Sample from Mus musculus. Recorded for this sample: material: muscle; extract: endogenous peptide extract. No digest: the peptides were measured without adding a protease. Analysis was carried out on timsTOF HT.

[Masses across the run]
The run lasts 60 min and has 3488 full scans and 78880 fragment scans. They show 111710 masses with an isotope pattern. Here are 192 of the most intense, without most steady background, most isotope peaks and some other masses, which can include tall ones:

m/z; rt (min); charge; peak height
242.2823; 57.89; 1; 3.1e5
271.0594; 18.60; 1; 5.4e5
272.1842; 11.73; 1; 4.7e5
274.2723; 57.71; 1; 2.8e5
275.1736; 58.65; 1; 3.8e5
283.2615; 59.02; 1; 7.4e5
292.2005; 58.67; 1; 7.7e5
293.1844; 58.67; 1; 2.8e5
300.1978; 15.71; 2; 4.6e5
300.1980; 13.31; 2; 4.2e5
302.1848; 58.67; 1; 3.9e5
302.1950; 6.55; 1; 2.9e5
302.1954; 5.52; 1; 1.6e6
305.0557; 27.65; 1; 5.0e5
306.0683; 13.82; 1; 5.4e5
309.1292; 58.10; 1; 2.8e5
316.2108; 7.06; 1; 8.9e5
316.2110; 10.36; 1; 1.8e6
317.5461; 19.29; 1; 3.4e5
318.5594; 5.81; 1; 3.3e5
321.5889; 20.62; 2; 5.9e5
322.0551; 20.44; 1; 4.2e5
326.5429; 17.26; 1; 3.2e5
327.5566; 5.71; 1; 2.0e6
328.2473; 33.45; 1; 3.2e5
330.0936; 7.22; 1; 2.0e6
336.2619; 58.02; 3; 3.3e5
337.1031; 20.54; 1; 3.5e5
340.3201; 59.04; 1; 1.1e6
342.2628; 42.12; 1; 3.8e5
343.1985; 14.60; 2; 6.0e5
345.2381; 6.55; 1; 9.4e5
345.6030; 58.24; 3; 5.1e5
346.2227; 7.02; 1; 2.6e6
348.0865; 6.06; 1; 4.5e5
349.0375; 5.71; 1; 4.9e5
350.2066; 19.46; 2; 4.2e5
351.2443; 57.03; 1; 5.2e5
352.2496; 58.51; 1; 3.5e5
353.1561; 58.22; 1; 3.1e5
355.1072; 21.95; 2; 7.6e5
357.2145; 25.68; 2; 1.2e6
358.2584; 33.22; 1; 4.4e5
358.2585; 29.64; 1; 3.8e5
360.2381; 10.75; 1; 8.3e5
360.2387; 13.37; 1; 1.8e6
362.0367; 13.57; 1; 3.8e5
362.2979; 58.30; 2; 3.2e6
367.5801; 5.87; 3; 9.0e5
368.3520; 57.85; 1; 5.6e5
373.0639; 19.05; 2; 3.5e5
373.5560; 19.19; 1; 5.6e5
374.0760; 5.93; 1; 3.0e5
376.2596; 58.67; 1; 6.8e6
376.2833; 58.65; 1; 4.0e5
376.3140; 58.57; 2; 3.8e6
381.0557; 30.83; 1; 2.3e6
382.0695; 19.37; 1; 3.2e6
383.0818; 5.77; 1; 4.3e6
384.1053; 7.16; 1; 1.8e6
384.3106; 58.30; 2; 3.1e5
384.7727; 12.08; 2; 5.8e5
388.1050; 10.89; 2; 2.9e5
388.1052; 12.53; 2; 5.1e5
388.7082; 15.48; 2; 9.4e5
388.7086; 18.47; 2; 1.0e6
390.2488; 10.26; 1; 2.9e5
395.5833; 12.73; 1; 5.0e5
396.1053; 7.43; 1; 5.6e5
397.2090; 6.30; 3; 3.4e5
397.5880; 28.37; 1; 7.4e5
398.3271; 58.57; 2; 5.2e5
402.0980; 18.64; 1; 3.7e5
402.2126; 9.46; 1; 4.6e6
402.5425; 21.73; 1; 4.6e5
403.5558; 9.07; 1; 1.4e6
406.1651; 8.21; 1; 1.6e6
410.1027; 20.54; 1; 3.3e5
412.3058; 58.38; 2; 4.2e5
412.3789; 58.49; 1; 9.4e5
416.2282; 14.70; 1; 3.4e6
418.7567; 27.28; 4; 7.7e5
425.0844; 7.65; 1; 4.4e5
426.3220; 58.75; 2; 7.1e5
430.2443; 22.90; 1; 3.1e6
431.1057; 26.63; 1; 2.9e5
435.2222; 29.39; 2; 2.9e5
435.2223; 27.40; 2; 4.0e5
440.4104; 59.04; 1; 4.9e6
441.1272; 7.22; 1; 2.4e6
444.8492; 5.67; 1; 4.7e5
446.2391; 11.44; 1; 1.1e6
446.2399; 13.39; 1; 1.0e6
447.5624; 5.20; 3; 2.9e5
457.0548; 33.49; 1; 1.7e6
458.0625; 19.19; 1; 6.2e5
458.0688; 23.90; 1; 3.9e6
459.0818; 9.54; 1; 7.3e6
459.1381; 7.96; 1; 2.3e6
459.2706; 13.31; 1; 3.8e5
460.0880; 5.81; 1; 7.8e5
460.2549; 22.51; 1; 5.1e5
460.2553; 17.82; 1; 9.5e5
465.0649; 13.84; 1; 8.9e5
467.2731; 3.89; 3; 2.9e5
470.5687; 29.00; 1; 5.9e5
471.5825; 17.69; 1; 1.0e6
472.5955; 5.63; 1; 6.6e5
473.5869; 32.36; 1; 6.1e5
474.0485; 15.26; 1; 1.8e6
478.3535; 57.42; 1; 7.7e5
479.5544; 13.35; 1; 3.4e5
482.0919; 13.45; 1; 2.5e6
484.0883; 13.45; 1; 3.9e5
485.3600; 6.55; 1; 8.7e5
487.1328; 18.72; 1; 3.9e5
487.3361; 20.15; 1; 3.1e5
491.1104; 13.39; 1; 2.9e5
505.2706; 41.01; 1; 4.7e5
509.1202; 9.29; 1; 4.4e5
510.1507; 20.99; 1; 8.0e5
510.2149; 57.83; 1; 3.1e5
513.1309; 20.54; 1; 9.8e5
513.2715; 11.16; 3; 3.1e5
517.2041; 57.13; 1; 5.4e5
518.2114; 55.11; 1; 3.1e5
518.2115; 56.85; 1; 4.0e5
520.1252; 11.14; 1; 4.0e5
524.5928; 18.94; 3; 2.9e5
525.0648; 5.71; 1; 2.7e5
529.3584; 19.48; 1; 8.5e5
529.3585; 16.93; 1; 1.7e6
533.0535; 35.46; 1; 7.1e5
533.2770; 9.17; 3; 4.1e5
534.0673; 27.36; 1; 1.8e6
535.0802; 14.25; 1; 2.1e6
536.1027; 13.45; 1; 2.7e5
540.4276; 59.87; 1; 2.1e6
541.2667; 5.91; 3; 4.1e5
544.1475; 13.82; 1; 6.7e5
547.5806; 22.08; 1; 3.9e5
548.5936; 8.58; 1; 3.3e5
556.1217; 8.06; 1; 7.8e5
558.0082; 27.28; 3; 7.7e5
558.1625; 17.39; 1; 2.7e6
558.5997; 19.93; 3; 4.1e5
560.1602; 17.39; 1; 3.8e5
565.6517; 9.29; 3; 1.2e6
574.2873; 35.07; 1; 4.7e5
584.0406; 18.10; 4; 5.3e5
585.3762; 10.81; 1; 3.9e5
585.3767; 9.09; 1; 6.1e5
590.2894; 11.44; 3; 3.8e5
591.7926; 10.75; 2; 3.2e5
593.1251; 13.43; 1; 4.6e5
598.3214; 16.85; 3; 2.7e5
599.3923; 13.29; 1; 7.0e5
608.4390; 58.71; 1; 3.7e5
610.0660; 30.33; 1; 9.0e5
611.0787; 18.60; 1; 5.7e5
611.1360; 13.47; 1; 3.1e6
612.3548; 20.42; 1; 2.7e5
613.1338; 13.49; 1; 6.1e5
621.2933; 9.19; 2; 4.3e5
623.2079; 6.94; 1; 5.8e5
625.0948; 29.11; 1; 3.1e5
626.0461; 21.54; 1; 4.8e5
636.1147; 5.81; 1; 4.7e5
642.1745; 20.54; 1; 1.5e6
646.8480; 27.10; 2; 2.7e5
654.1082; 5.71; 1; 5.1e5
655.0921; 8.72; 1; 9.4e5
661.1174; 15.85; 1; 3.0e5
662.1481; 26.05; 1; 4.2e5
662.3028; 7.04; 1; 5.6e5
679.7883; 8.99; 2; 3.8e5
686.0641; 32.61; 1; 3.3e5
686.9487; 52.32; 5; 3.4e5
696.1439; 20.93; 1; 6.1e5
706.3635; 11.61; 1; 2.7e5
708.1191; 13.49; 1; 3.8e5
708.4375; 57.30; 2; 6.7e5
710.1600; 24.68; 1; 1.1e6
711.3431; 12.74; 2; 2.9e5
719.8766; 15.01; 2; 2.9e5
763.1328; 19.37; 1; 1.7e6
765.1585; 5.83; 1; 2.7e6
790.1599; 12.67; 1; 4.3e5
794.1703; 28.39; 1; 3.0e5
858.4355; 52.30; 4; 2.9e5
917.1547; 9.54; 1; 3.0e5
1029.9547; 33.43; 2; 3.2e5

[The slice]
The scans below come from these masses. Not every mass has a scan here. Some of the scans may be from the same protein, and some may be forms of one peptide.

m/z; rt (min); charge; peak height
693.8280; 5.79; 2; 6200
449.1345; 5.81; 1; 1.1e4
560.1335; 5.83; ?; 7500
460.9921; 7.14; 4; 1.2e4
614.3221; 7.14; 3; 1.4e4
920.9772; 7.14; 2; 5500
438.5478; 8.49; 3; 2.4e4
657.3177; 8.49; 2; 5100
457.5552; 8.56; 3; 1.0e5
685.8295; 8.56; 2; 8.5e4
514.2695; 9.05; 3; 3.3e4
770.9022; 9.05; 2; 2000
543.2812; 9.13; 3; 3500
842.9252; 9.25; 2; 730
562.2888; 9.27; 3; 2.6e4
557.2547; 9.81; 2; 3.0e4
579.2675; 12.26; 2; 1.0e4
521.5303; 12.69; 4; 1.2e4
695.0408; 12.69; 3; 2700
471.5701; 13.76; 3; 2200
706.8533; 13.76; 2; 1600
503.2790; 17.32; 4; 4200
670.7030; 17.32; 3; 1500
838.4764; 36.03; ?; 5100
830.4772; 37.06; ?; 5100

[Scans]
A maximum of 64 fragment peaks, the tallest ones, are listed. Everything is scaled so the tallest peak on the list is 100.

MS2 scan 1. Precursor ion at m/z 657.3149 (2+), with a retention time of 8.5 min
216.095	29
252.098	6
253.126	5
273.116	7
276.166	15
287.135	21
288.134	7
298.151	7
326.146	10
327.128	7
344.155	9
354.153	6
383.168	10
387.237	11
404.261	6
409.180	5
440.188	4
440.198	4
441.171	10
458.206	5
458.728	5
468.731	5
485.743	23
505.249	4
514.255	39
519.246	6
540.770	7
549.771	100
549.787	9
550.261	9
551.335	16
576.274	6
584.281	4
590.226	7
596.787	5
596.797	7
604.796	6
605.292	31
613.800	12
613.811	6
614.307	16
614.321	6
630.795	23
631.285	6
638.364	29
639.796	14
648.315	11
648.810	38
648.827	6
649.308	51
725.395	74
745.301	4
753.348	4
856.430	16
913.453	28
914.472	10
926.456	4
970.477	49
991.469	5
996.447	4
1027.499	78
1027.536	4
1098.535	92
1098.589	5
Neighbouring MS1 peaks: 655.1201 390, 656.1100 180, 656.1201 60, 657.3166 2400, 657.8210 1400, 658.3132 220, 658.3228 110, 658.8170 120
Explained peaks: 216.095 b2+, 276.166 y2+, 287.135 b3+, 326.146 b4-H2O+, 327.128 b4-NH3+, 344.155 b4+, 383.168 b5-H2O+, 387.237 y3-NH3+, 404.261 y3+, 440.188 b6-H2O+, 441.171 b6-NH3+, 458.206 b6+, 485.743 y9++, 505.249 y10-H2O++, 514.255 y10++, 540.770 y11-H2O++, 549.771 y11++, 551.335 y4+, 604.796 y12-H2O++, 605.292 y12-NH3++, 613.800 y12++, 614.307 y12++ 13C, 638.364 y5+, 648.315 precursor-H2O++, 648.810 precursor-NH3++, 649.308 precursor-NH3++ 13C, 725.395 y6+, 745.301 b9-H2O+, 856.430 y7+, 913.453 y8+, 970.477 y9+, 1027.499 y10+, 1098.535 y11+
Match: SQAGGGMSSFKTR, probability 99%

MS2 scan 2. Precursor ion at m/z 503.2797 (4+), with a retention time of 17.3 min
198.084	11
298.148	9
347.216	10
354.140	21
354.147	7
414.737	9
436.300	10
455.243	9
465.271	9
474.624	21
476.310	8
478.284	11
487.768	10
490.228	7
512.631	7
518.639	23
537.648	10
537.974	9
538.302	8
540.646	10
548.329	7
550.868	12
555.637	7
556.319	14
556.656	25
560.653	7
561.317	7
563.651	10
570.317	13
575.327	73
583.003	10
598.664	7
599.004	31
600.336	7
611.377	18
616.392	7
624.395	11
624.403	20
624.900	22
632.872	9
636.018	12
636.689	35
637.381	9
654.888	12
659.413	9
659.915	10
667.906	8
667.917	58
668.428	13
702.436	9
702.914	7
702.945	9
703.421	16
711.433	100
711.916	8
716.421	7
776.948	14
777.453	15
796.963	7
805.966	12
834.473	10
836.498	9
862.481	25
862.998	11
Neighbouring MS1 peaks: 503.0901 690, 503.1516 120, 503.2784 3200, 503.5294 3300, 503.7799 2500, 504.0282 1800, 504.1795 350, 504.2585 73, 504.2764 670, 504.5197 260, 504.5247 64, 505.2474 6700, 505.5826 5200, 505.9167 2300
Explained peaks: 198.084 b2-H2O+, 436.300 y7++, 474.624 y12+++, 550.868 y9++, 556.319 y15+++, 556.656 y15+++ 13C, 575.327 y16+++, 599.004 y17+++, 624.403 y10++, 624.900 y10++ 13C, 667.917 y11++, 702.914 y12-NH3++, 711.433 y12++, 776.948 y13++, 777.453 y13++ 13C, 862.481 y16++
Match: SQAGGGMSSFKTRVKSRIL, probability 99%

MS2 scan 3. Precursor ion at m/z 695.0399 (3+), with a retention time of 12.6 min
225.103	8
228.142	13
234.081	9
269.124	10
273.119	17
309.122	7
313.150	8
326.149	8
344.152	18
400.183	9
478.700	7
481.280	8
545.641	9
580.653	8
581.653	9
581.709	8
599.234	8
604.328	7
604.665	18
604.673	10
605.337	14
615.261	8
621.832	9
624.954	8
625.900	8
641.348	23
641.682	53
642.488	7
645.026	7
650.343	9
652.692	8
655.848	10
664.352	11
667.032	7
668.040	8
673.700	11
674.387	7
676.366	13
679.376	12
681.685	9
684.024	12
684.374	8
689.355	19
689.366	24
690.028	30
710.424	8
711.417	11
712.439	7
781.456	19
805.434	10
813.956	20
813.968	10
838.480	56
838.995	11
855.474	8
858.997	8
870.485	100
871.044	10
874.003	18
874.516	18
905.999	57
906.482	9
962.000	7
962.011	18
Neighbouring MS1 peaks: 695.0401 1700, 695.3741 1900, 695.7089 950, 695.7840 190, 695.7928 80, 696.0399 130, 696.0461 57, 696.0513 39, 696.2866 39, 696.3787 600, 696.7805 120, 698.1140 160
Explained peaks: 273.119 b3+, 326.149 b4-H2O+, 344.152 b4+, 689.366 precursor-NH3+++, 838.480 y16-CH4SO++, 870.485 y16++, 874.003 y17-CH4SO++, 905.999 y17++
Match: GSQAGGGM(ox)SSFKTRVKSRIL, probability 60%

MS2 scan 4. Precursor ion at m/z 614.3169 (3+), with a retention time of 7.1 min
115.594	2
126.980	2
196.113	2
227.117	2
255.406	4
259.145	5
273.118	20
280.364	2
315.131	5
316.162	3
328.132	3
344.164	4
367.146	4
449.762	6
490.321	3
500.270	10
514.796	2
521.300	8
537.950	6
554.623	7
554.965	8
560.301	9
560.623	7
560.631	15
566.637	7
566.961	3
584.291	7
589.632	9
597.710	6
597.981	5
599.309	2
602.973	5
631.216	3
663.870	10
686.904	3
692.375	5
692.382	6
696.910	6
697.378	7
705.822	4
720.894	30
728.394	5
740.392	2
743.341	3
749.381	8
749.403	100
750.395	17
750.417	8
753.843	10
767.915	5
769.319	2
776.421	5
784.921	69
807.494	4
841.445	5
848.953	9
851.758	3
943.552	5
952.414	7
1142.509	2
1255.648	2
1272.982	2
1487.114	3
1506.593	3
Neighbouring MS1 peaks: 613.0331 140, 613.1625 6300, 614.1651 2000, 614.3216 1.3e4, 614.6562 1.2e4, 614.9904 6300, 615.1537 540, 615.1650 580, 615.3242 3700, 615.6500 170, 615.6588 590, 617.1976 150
Explained peaks: 273.118 b3+, 663.870 y11++, 692.382 y12++, 720.894 y13++, 740.392 y14-H2O++, 749.403 y14++, 784.921 y15++, 848.953 y16++
Match: GSQAGGGMSSFKTRVKSR, probability 90%

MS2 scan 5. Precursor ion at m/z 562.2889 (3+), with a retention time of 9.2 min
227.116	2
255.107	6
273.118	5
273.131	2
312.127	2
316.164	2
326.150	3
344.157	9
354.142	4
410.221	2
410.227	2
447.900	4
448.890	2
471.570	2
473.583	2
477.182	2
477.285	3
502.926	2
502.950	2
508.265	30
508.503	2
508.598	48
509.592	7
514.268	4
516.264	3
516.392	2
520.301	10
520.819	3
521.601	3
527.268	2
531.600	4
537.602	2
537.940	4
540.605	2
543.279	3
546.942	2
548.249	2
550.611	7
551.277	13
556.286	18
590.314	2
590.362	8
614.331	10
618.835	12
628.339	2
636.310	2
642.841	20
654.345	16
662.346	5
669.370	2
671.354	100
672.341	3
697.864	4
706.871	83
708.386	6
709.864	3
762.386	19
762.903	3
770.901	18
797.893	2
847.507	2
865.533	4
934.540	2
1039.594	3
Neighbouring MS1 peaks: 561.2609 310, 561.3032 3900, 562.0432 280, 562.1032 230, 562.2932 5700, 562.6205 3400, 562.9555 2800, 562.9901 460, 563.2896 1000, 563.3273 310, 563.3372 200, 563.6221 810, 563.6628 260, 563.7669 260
Relative to scan 4, this peptide measures about 156.08 Da lighter. Recurring here: that scan's b3+. Moved by the same mass, divided by the ion's charge: that scan's y12++ to 614.331 (y11++ here), y13++ to 642.841 (y12++ here), y14++ to 671.354 (y13++ here), y15++ to 706.871 (y14++ here), y16++ to 770.901 (y15++ here).
Explained peaks: 255.107 b3-H2O+, 273.118 b3+, 316.164 a4+, 326.150 b4-H2O+, 344.157 b4+, 514.268 y15+++, 520.301 y9++, 543.279 y16+++, 548.249 b12++, 556.286 precursor-H2O+++, 590.362 y5+, 614.331 y11++, 642.841 y12++, 662.346 y13-H2O++, 671.354 y13++, 697.864 y14-H2O++, 706.871 y14++, 762.386 y15-NH3++, 770.901 y15++, 865.533 y7+, 934.540 y8-H2O+, 1039.594 y9+
Match: GSQAGGGMSSFKTRVKS, probability 99%

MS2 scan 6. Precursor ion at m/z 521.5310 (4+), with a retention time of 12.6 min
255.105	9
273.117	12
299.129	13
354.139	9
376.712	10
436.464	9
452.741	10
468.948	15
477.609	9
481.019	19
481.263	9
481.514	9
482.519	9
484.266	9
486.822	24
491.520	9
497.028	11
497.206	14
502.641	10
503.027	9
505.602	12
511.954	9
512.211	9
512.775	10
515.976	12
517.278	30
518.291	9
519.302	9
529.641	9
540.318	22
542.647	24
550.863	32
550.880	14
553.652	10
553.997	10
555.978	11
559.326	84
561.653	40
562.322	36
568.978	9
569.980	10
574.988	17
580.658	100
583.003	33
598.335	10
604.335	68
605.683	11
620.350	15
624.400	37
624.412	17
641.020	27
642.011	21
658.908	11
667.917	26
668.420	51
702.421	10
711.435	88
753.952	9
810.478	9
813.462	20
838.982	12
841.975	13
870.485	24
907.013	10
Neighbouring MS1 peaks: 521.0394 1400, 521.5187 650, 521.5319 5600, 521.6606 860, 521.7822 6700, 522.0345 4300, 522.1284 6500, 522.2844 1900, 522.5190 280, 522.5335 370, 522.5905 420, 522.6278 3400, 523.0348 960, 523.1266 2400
Relative to scan 2, this peptide measures about 73.01 Da heavier. Recurring here: that scan's y9++, y10++, y11++ and y12++. Moved by the same mass, divided by the ion's charge: scan 2's y13++ to 813.462 (y14++ here), y15+++ to 580.658 (y16+++ here).
Explained peaks: 255.105 b3-H2O+, 273.117 b3+, 486.822 y8++, 497.206 b7-H2O+, 517.278 precursor-NH3++++, 542.647 y14+++, 550.863 y9++, 561.653 y15+++, 580.658 y16+++, 604.335 y17+++, 624.400 y10++, 658.908 y11-H2O++, 667.917 y11++, 702.421 y12-H2O++, 711.435 y12++, 813.462 y14++, 841.975 y15++, 870.485 y16++
Match: GSQAGGGM(ox)SSFKTRVKSRIL, probability 90%

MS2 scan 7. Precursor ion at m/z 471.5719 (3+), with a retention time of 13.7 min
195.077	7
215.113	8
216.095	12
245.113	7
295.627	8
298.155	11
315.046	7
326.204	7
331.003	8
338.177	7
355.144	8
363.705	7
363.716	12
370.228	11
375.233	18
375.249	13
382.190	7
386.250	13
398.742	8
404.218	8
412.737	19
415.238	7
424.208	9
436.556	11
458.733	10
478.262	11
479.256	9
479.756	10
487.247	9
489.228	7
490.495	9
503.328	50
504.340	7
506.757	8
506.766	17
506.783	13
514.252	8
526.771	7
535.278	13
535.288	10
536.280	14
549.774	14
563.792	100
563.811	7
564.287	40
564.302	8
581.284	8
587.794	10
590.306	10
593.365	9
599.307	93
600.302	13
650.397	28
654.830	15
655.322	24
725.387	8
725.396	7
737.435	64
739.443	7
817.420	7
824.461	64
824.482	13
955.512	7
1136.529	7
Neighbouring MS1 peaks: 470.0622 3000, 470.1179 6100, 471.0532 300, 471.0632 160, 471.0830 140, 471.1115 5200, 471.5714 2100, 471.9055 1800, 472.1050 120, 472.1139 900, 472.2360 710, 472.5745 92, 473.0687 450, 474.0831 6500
Compared with scan 1, the neutral mass is about 99.08 Da heavier. The peaks in common include scan 1's b2+. Moved by the same mass, divided by the ion's charge: scan 1's y3+ to 503.328 (y4+ here), y5+ to 737.435 (y6+ here), y6+ to 824.461 (y7+ here), y7+ to 955.512 (y8+ here), y9++ to 535.278 (y10++ here).
Explained peaks: 216.095 b2+, 375.233 y3+, 386.250 internal-KTR, 404.218 y7-NH3++, 412.737 y7++, 478.262 y8++, 503.328 y4+, 506.766 y9++, 526.771 y10-NH3++, 535.278 y10++, 563.792 y11++, 590.306 y12-H2O++, 599.307 y12++, 650.397 y5+, 654.830 y13-NH3++, 737.435 y6+, 824.461 y7+, 955.512 y8+
Match: SQAGGGMSSFKTRV, probability 99%

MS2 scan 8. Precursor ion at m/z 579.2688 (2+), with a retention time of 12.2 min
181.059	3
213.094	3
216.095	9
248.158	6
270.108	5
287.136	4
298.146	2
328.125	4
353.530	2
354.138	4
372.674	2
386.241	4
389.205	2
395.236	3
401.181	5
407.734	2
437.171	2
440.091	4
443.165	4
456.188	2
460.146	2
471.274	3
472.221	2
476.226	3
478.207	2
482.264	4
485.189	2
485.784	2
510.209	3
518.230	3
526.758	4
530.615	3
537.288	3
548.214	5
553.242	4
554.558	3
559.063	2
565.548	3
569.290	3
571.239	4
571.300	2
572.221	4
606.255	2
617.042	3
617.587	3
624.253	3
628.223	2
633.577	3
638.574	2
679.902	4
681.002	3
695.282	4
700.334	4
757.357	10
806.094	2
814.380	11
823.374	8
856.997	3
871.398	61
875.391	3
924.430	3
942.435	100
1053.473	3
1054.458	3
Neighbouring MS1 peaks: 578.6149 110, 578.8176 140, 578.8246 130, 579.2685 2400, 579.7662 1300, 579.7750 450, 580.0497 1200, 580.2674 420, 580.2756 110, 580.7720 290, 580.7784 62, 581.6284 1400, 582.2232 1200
Relative to scan 1, this peptide measures about 156.09 Da lighter. The peaks in common include that scan's b2+ and b3+. Shifted by that mass: that scan's y4+ to 395.236 (y3+ here), y5+ to 482.264 (y4+ here), y6+ to 569.290 (y5+ here), y7+ to 700.334 (y6+ here), y8+ to 757.357 (y7+ here).
Explained peaks: 216.095 b2+, 248.158 y2+, 270.108 b3-NH3+, 287.136 b3+, 395.236 y3+, 401.181 b5+, 482.264 y4+, 569.290 y5+, 571.239 b7-H2O+, 572.221 b7-NH3+, 700.334 y6+, 757.357 y7+, 814.380 y8+, 871.398 y9+, 924.430 y10-H2O+, 942.435 y10+, 1053.473 y11-NH3+
Match: SQAGGGMSSFKT, probability 99%

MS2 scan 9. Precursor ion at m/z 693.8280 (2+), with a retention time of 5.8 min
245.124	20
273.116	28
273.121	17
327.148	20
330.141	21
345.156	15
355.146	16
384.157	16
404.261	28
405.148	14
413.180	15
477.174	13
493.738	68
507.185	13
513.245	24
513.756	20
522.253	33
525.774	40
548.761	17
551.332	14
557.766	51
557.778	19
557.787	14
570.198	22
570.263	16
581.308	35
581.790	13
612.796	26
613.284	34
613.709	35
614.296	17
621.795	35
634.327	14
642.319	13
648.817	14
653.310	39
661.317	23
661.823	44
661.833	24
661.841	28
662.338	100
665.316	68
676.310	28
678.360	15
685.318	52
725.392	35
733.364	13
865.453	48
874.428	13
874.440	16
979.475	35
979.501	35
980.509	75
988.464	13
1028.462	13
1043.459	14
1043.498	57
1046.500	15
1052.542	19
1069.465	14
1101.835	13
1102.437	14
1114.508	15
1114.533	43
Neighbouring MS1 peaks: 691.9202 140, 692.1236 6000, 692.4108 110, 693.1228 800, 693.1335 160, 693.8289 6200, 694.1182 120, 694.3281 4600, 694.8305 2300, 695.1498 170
Against scan 6, this peptide measures about 696.45 Da lighter. The peaks in common include that scan's b3+. Shifted by that mass, divided by the ion's charge: scan 6's y15++ to 493.738 (y9++ here), y16++ to 522.253 (y10++ here).
Explained peaks: 245.124 a3+, 273.121 b3+, 384.157 b5-NH3+, 404.261 y3+, 493.738 y9++, 513.245 y10-H2O++, 522.253 y10++, 525.774 y11-CH4SO++, 548.761 y11-H2O++, 551.332 y4+, 557.766 y11++, 612.796 y12-H2O++, 613.284 y12-NH3++, 621.795 y12++, 661.823 precursor-CH4SO++, 665.316 y13++, 685.318 precursor-NH3++, 725.392 y6+, 865.453 y8-CH4SO+, 979.501 y10-CH4SO+, 1043.498 y10+, 1114.533 y11+
Match: GSQAGGGM(ox)SSFKTR, probability 99%

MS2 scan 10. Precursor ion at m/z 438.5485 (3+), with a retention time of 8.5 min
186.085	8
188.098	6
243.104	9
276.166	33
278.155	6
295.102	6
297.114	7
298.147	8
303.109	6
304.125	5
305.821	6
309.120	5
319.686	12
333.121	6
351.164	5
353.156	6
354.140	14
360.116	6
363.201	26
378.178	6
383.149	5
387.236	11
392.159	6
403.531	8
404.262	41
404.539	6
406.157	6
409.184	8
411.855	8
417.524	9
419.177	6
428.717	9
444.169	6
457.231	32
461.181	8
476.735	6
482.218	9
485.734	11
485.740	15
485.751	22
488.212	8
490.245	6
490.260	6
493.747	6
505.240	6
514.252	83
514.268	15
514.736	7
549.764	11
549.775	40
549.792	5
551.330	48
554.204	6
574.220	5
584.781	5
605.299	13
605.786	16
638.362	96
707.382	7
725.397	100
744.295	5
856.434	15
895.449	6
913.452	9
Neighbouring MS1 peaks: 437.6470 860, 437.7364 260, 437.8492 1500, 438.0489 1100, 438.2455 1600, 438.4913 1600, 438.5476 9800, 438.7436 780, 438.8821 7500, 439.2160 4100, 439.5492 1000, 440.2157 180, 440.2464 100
Same neutral mass as scan 1, at another charge and at about the same time. Shared peaks include scan 1's y4+, y5+, y6+, y7+, y8+, y9++, y10++ and y11++.
Explained peaks: 186.085 internal-AGG, 276.166 y2+, 303.109 internal-GGGM, 319.686 y5++, 333.121 internal-GGMS, 363.201 y6++, 387.236 y3-NH3+, 404.262 y3+, 428.717 y7++, 457.231 y8++, 476.735 y9-H2O++, 485.740 y9++, 505.240 y10-H2O++, 514.252 y10++, 549.775 y11++, 551.330 y4+, 638.362 y5+, 707.382 y6-H2O+, 725.397 y6+, 856.434 y7+, 895.449 y8-H2O+, 913.452 y8+
Match: SQAGGGMSSFKTR, probability 99%

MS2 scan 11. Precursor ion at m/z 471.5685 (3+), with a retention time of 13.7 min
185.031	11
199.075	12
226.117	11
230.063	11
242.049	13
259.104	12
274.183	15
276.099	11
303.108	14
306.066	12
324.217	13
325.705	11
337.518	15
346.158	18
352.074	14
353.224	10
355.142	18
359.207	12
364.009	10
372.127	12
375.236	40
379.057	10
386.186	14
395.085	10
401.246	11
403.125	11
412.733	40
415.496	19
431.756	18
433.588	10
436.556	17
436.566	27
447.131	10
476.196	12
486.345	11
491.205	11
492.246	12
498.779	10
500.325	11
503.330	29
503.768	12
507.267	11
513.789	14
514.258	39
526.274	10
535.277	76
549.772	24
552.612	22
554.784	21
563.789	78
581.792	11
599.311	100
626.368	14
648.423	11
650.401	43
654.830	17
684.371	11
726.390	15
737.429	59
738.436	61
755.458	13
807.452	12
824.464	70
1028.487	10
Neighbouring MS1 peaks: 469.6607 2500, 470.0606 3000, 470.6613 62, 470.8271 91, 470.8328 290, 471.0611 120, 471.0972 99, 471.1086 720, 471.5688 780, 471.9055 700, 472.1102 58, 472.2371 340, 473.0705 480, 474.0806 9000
Same precursor as scan 7 and at about the same time. Shared peaks include that scan's y4+, y5+, y6+, y7+, y7++, y10++, y11++ and y12++.
Explained peaks: 199.075 b2-NH3+, 276.099 internal-GMS, 325.705 y5++, 375.236 y3+, 412.733 y7++, 503.330 y4+, 526.274 y10-H2O++, 535.277 y10++, 554.784 y11-H2O++, 563.789 y11++, 599.311 y12++, 650.401 y5+, 654.830 y13-NH3++, 737.429 y6+, 824.464 y7+
Match: SQAGGGMSSFKTRV, probability 99%

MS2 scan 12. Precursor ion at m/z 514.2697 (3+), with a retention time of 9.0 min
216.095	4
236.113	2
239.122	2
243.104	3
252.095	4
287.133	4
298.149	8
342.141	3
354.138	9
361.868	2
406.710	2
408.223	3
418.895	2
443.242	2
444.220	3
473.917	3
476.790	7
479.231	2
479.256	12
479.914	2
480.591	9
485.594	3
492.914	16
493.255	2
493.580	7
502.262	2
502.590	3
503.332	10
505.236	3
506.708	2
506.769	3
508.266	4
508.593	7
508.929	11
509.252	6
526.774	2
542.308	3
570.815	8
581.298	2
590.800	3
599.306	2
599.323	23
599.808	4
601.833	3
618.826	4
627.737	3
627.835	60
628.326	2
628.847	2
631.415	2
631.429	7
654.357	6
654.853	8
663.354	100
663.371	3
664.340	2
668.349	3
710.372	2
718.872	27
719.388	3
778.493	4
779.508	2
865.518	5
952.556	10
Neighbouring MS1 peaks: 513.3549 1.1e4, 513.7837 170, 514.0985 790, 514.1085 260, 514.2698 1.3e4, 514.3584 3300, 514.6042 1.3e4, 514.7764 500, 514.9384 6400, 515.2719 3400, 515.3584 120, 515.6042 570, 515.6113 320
Against scan 7, this peptide measures about 128.09 Da heavier. The peaks in common include that scan's b2+. Shifted by that mass: scan 7's y3+ to 503.332 (y4+ here), y4+ to 631.429 (y5+ here), y5+ to 778.493 (y6+ here), y6+ to 865.518 (y7+ here), y7+ to 952.556 (y8+ here).
Explained peaks: 216.095 b2+, 287.133 b3+, 418.895 y12+++, 476.790 y8++, 503.332 y4+, 508.266 precursor-H2O+++, 508.593 precursor-NH3+++, 508.929 precursor-NH3+++ 13C, 542.308 y9++, 570.815 y10++, 599.323 y11++, 618.826 y12-H2O++, 627.835 y12++, 631.429 y5+, 654.357 y13-H2O++, 654.853 y13-H2O++ 13C, 663.354 y13++, 718.872 y14-NH3++, 778.493 y6+, 865.518 y7+, 952.556 y8+
Match: SQAGGGMSSFKTRVK, probability 99%

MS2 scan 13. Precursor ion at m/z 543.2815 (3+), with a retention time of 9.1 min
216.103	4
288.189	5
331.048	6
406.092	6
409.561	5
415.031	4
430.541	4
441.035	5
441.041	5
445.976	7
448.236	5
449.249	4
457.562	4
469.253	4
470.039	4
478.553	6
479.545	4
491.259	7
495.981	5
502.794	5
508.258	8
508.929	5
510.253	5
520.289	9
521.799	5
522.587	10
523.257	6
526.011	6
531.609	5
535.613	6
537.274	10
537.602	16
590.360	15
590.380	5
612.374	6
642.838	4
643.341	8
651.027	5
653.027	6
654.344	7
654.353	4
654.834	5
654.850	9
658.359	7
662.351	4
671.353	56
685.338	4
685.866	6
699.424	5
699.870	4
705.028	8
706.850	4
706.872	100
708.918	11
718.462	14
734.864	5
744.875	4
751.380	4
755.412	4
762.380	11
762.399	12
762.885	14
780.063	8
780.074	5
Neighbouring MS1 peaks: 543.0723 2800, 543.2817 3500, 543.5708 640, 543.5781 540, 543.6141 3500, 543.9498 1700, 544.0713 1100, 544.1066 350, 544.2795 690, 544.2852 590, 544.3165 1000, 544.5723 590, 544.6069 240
Relative to scan 5, this peptide measures about 57.02 Da lighter. Recurring here: that scan's y5+, y9++, y12++, y13++ and y14++.
Explained peaks: 520.289 y9++, 537.274 precursor-H2O+++, 537.602 precursor-NH3+++, 590.360 y5+, 642.838 y12++, 662.351 y13-H2O++, 671.353 y13++, 706.872 y14++, 718.462 y6+, 762.380 y15-NH3++, 762.885 y15-NH3++ 13C
Match: SQAGGGMSSFKTRVKS, probability 90%

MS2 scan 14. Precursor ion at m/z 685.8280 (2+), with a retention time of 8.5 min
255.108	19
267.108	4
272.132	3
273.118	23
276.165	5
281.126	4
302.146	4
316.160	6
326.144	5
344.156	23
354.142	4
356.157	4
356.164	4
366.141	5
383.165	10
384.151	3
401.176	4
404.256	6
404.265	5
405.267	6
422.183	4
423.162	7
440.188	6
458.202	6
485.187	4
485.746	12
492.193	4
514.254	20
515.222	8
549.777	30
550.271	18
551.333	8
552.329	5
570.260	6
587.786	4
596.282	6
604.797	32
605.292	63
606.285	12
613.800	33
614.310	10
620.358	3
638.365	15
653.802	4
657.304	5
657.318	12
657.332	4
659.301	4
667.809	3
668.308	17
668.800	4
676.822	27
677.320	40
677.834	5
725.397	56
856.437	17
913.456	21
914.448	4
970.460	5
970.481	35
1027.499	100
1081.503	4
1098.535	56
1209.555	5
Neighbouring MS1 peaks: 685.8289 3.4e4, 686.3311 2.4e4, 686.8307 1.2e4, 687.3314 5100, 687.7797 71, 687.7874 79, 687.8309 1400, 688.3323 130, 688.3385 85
Against scan 9, this peptide measures about 16.00 Da lighter. Shared peaks include scan 9's b3+, y3+, y4+ and y6+. Moved by the same mass, divided by the ion's charge: scan 9's y9++ to 485.746, y10+ to 1027.499, y10++ to 514.254, y11+ to 1098.535, y11++ to 549.777.
Explained peaks: 255.108 b3-H2O+, 273.118 b3+, 276.165 y2+, 316.160 a4+, 326.144 b4-H2O+, 344.156 b4+, 383.165 b5-H2O+, 384.151 b5-NH3+, 401.176 b5+, 404.265 y3+, 440.188 b6-H2O+, 458.202 b6+, 485.746 y9++, 514.254 y10++, 515.222 b7+, 549.777 y11++, 551.333 y4+, 604.797 y12-H2O++, 605.292 y12-NH3++, 613.800 y12++, 620.358 y5-H2O+, 638.365 y5+, 657.318 y13++, 676.822 precursor-H2O++, 677.320 precursor-NH3++, 725.397 y6+, 856.437 y7+, 913.456 y8+, 970.481 y9+, 1027.499 y10+, 1081.503 y11-NH3+, 1098.535 y11+, 1209.555 y12-NH3+
Match: GSQAGGGMSSFKTR, probability 99%

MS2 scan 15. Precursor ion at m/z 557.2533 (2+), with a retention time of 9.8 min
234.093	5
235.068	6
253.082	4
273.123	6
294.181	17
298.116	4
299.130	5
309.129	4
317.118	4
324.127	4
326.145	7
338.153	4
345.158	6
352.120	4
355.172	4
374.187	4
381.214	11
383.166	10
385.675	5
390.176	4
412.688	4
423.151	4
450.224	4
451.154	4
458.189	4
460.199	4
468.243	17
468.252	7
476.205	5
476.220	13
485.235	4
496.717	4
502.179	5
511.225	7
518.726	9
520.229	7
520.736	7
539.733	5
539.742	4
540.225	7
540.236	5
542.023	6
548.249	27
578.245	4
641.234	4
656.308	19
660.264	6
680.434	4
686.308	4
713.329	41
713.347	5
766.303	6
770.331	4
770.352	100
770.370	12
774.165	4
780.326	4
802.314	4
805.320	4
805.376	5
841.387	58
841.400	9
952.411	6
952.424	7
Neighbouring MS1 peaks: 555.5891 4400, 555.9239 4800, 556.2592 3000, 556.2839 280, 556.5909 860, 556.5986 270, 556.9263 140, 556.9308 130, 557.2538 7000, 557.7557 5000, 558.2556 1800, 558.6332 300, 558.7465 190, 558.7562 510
Relative to scan 14, the neutral mass is about 257.15 Da lighter. Recurring here: scan 14's b3+. Shifted by that mass: that scan's y4+ to 294.181 (y2+ here), y5+ to 381.214 (y3+ here), y6+ to 468.243 (y4+ here), y8+ to 656.308 (y6+ here), y9+ to 713.329 (y7+ here).
Explained peaks: 273.123 b3+, 294.181 y2+, 326.145 b4-H2O+, 381.214 y3+, 383.166 b5-H2O+, 385.675 y8++, 412.688 y9-NH3++, 468.243 y4+, 476.220 y10-H2O++, 520.229 y11-NH3++, 548.249 precursor-H2O++, 656.308 y6+, 713.329 y7+, 770.352 y8+, 802.314 b10-H2O+, 841.387 y9+, 952.424 y10-NH3+
Match: GSQAGGGMSSFK, probability 99%

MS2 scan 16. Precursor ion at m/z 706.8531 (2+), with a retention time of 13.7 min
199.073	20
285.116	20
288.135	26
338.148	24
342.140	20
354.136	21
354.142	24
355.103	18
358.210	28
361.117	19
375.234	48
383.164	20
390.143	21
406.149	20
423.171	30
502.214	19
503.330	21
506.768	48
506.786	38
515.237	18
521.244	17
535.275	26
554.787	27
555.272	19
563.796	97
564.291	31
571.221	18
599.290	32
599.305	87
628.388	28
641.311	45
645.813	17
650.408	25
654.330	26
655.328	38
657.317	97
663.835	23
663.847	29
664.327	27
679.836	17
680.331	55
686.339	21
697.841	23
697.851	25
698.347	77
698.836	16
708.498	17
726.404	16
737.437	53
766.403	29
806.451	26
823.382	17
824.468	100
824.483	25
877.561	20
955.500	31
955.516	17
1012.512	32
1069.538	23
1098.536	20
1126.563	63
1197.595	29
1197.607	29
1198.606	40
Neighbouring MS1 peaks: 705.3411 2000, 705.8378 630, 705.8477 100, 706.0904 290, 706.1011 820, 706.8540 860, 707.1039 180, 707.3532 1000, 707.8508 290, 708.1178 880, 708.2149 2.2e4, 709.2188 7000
The same neutral mass as scan 7, in a different charge state and at about the same time. Shared peaks include scan 7's y5+, y6+, y7+, y8+, y9++, y10++, y11++ and y12++.
Explained peaks: 199.073 b2-NH3+, 358.210 y3-NH3+, 375.234 y3+, 383.164 b5-H2O+, 503.330 y4+, 506.768 y9++, 535.275 y10++, 554.787 y11-H2O++, 555.272 y11-NH3++, 563.796 y11++, 571.221 b7-H2O+, 599.305 y12++, 650.408 y5+, 654.330 y13-H2O++, 697.841 precursor-H2O++, 698.347 precursor-NH3++, 737.437 y6+, 806.451 y7-H2O+, 824.468 y7+, 955.500 y8+, 1012.512 y9+, 1069.538 y10+, 1126.563 y11+, 1197.607 y12+, 1198.606 y12+ 13C
Match: SQAGGGMSSFKTRV, probability 99%

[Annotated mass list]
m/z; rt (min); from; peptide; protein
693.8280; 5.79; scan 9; GSQAGGGM(ox)SSFKTR; Svs5
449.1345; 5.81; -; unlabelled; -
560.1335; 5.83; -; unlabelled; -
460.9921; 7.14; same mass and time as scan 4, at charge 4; GSQAGGGMSSFKTRVKSR; Svs5
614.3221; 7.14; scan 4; GSQAGGGMSSFKTRVKSR; Svs5
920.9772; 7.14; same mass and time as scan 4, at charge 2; GSQAGGGMSSFKTRVKSR; Svs5
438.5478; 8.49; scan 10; SQAGGGMSSFKTR; Svs5
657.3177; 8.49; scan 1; SQAGGGMSSFKTR; Svs5
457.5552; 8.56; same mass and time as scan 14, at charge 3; GSQAGGGMSSFKTR; Svs5
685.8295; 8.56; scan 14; GSQAGGGMSSFKTR; Svs5
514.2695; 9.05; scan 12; SQAGGGMSSFKTRVK; Svs5
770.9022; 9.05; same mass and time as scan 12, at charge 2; SQAGGGMSSFKTRVK; Svs5
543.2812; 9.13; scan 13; SQAGGGMSSFKTRVKS; Svs5
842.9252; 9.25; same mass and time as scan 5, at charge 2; GSQAGGGMSSFKTRVKS; Svs5
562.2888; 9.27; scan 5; GSQAGGGMSSFKTRVKS; Svs5
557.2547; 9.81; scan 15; GSQAGGGMSSFK; Svs5
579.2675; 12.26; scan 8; SQAGGGMSSFKT; Svs5
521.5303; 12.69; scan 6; GSQAGGGM(ox)SSFKTRVKSRIL; Svs5
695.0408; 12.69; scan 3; GSQAGGGM(ox)SSFKTRVKSRIL (uncertain); Svs5, if the peptide is right
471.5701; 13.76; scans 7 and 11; SQAGGGMSSFKTRV; Svs5
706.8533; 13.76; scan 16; SQAGGGMSSFKTRV; Svs5
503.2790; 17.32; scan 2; SQAGGGMSSFKTRVKSRIL; Svs5
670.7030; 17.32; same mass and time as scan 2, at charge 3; SQAGGGMSSFKTRVKSRIL; Svs5
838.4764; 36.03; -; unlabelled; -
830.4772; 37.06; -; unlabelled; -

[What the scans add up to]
- Scans 1, 2, 4, 5, 6, 7, 8, 9, 10, 11, 12, 13, 14, 15 and 16: 11 peptides of Seminal vesicle secretory protein 5 (Svs5, P30933). These scans cover residues 102-121 of its 122 residues. Scan 3 may belong here too.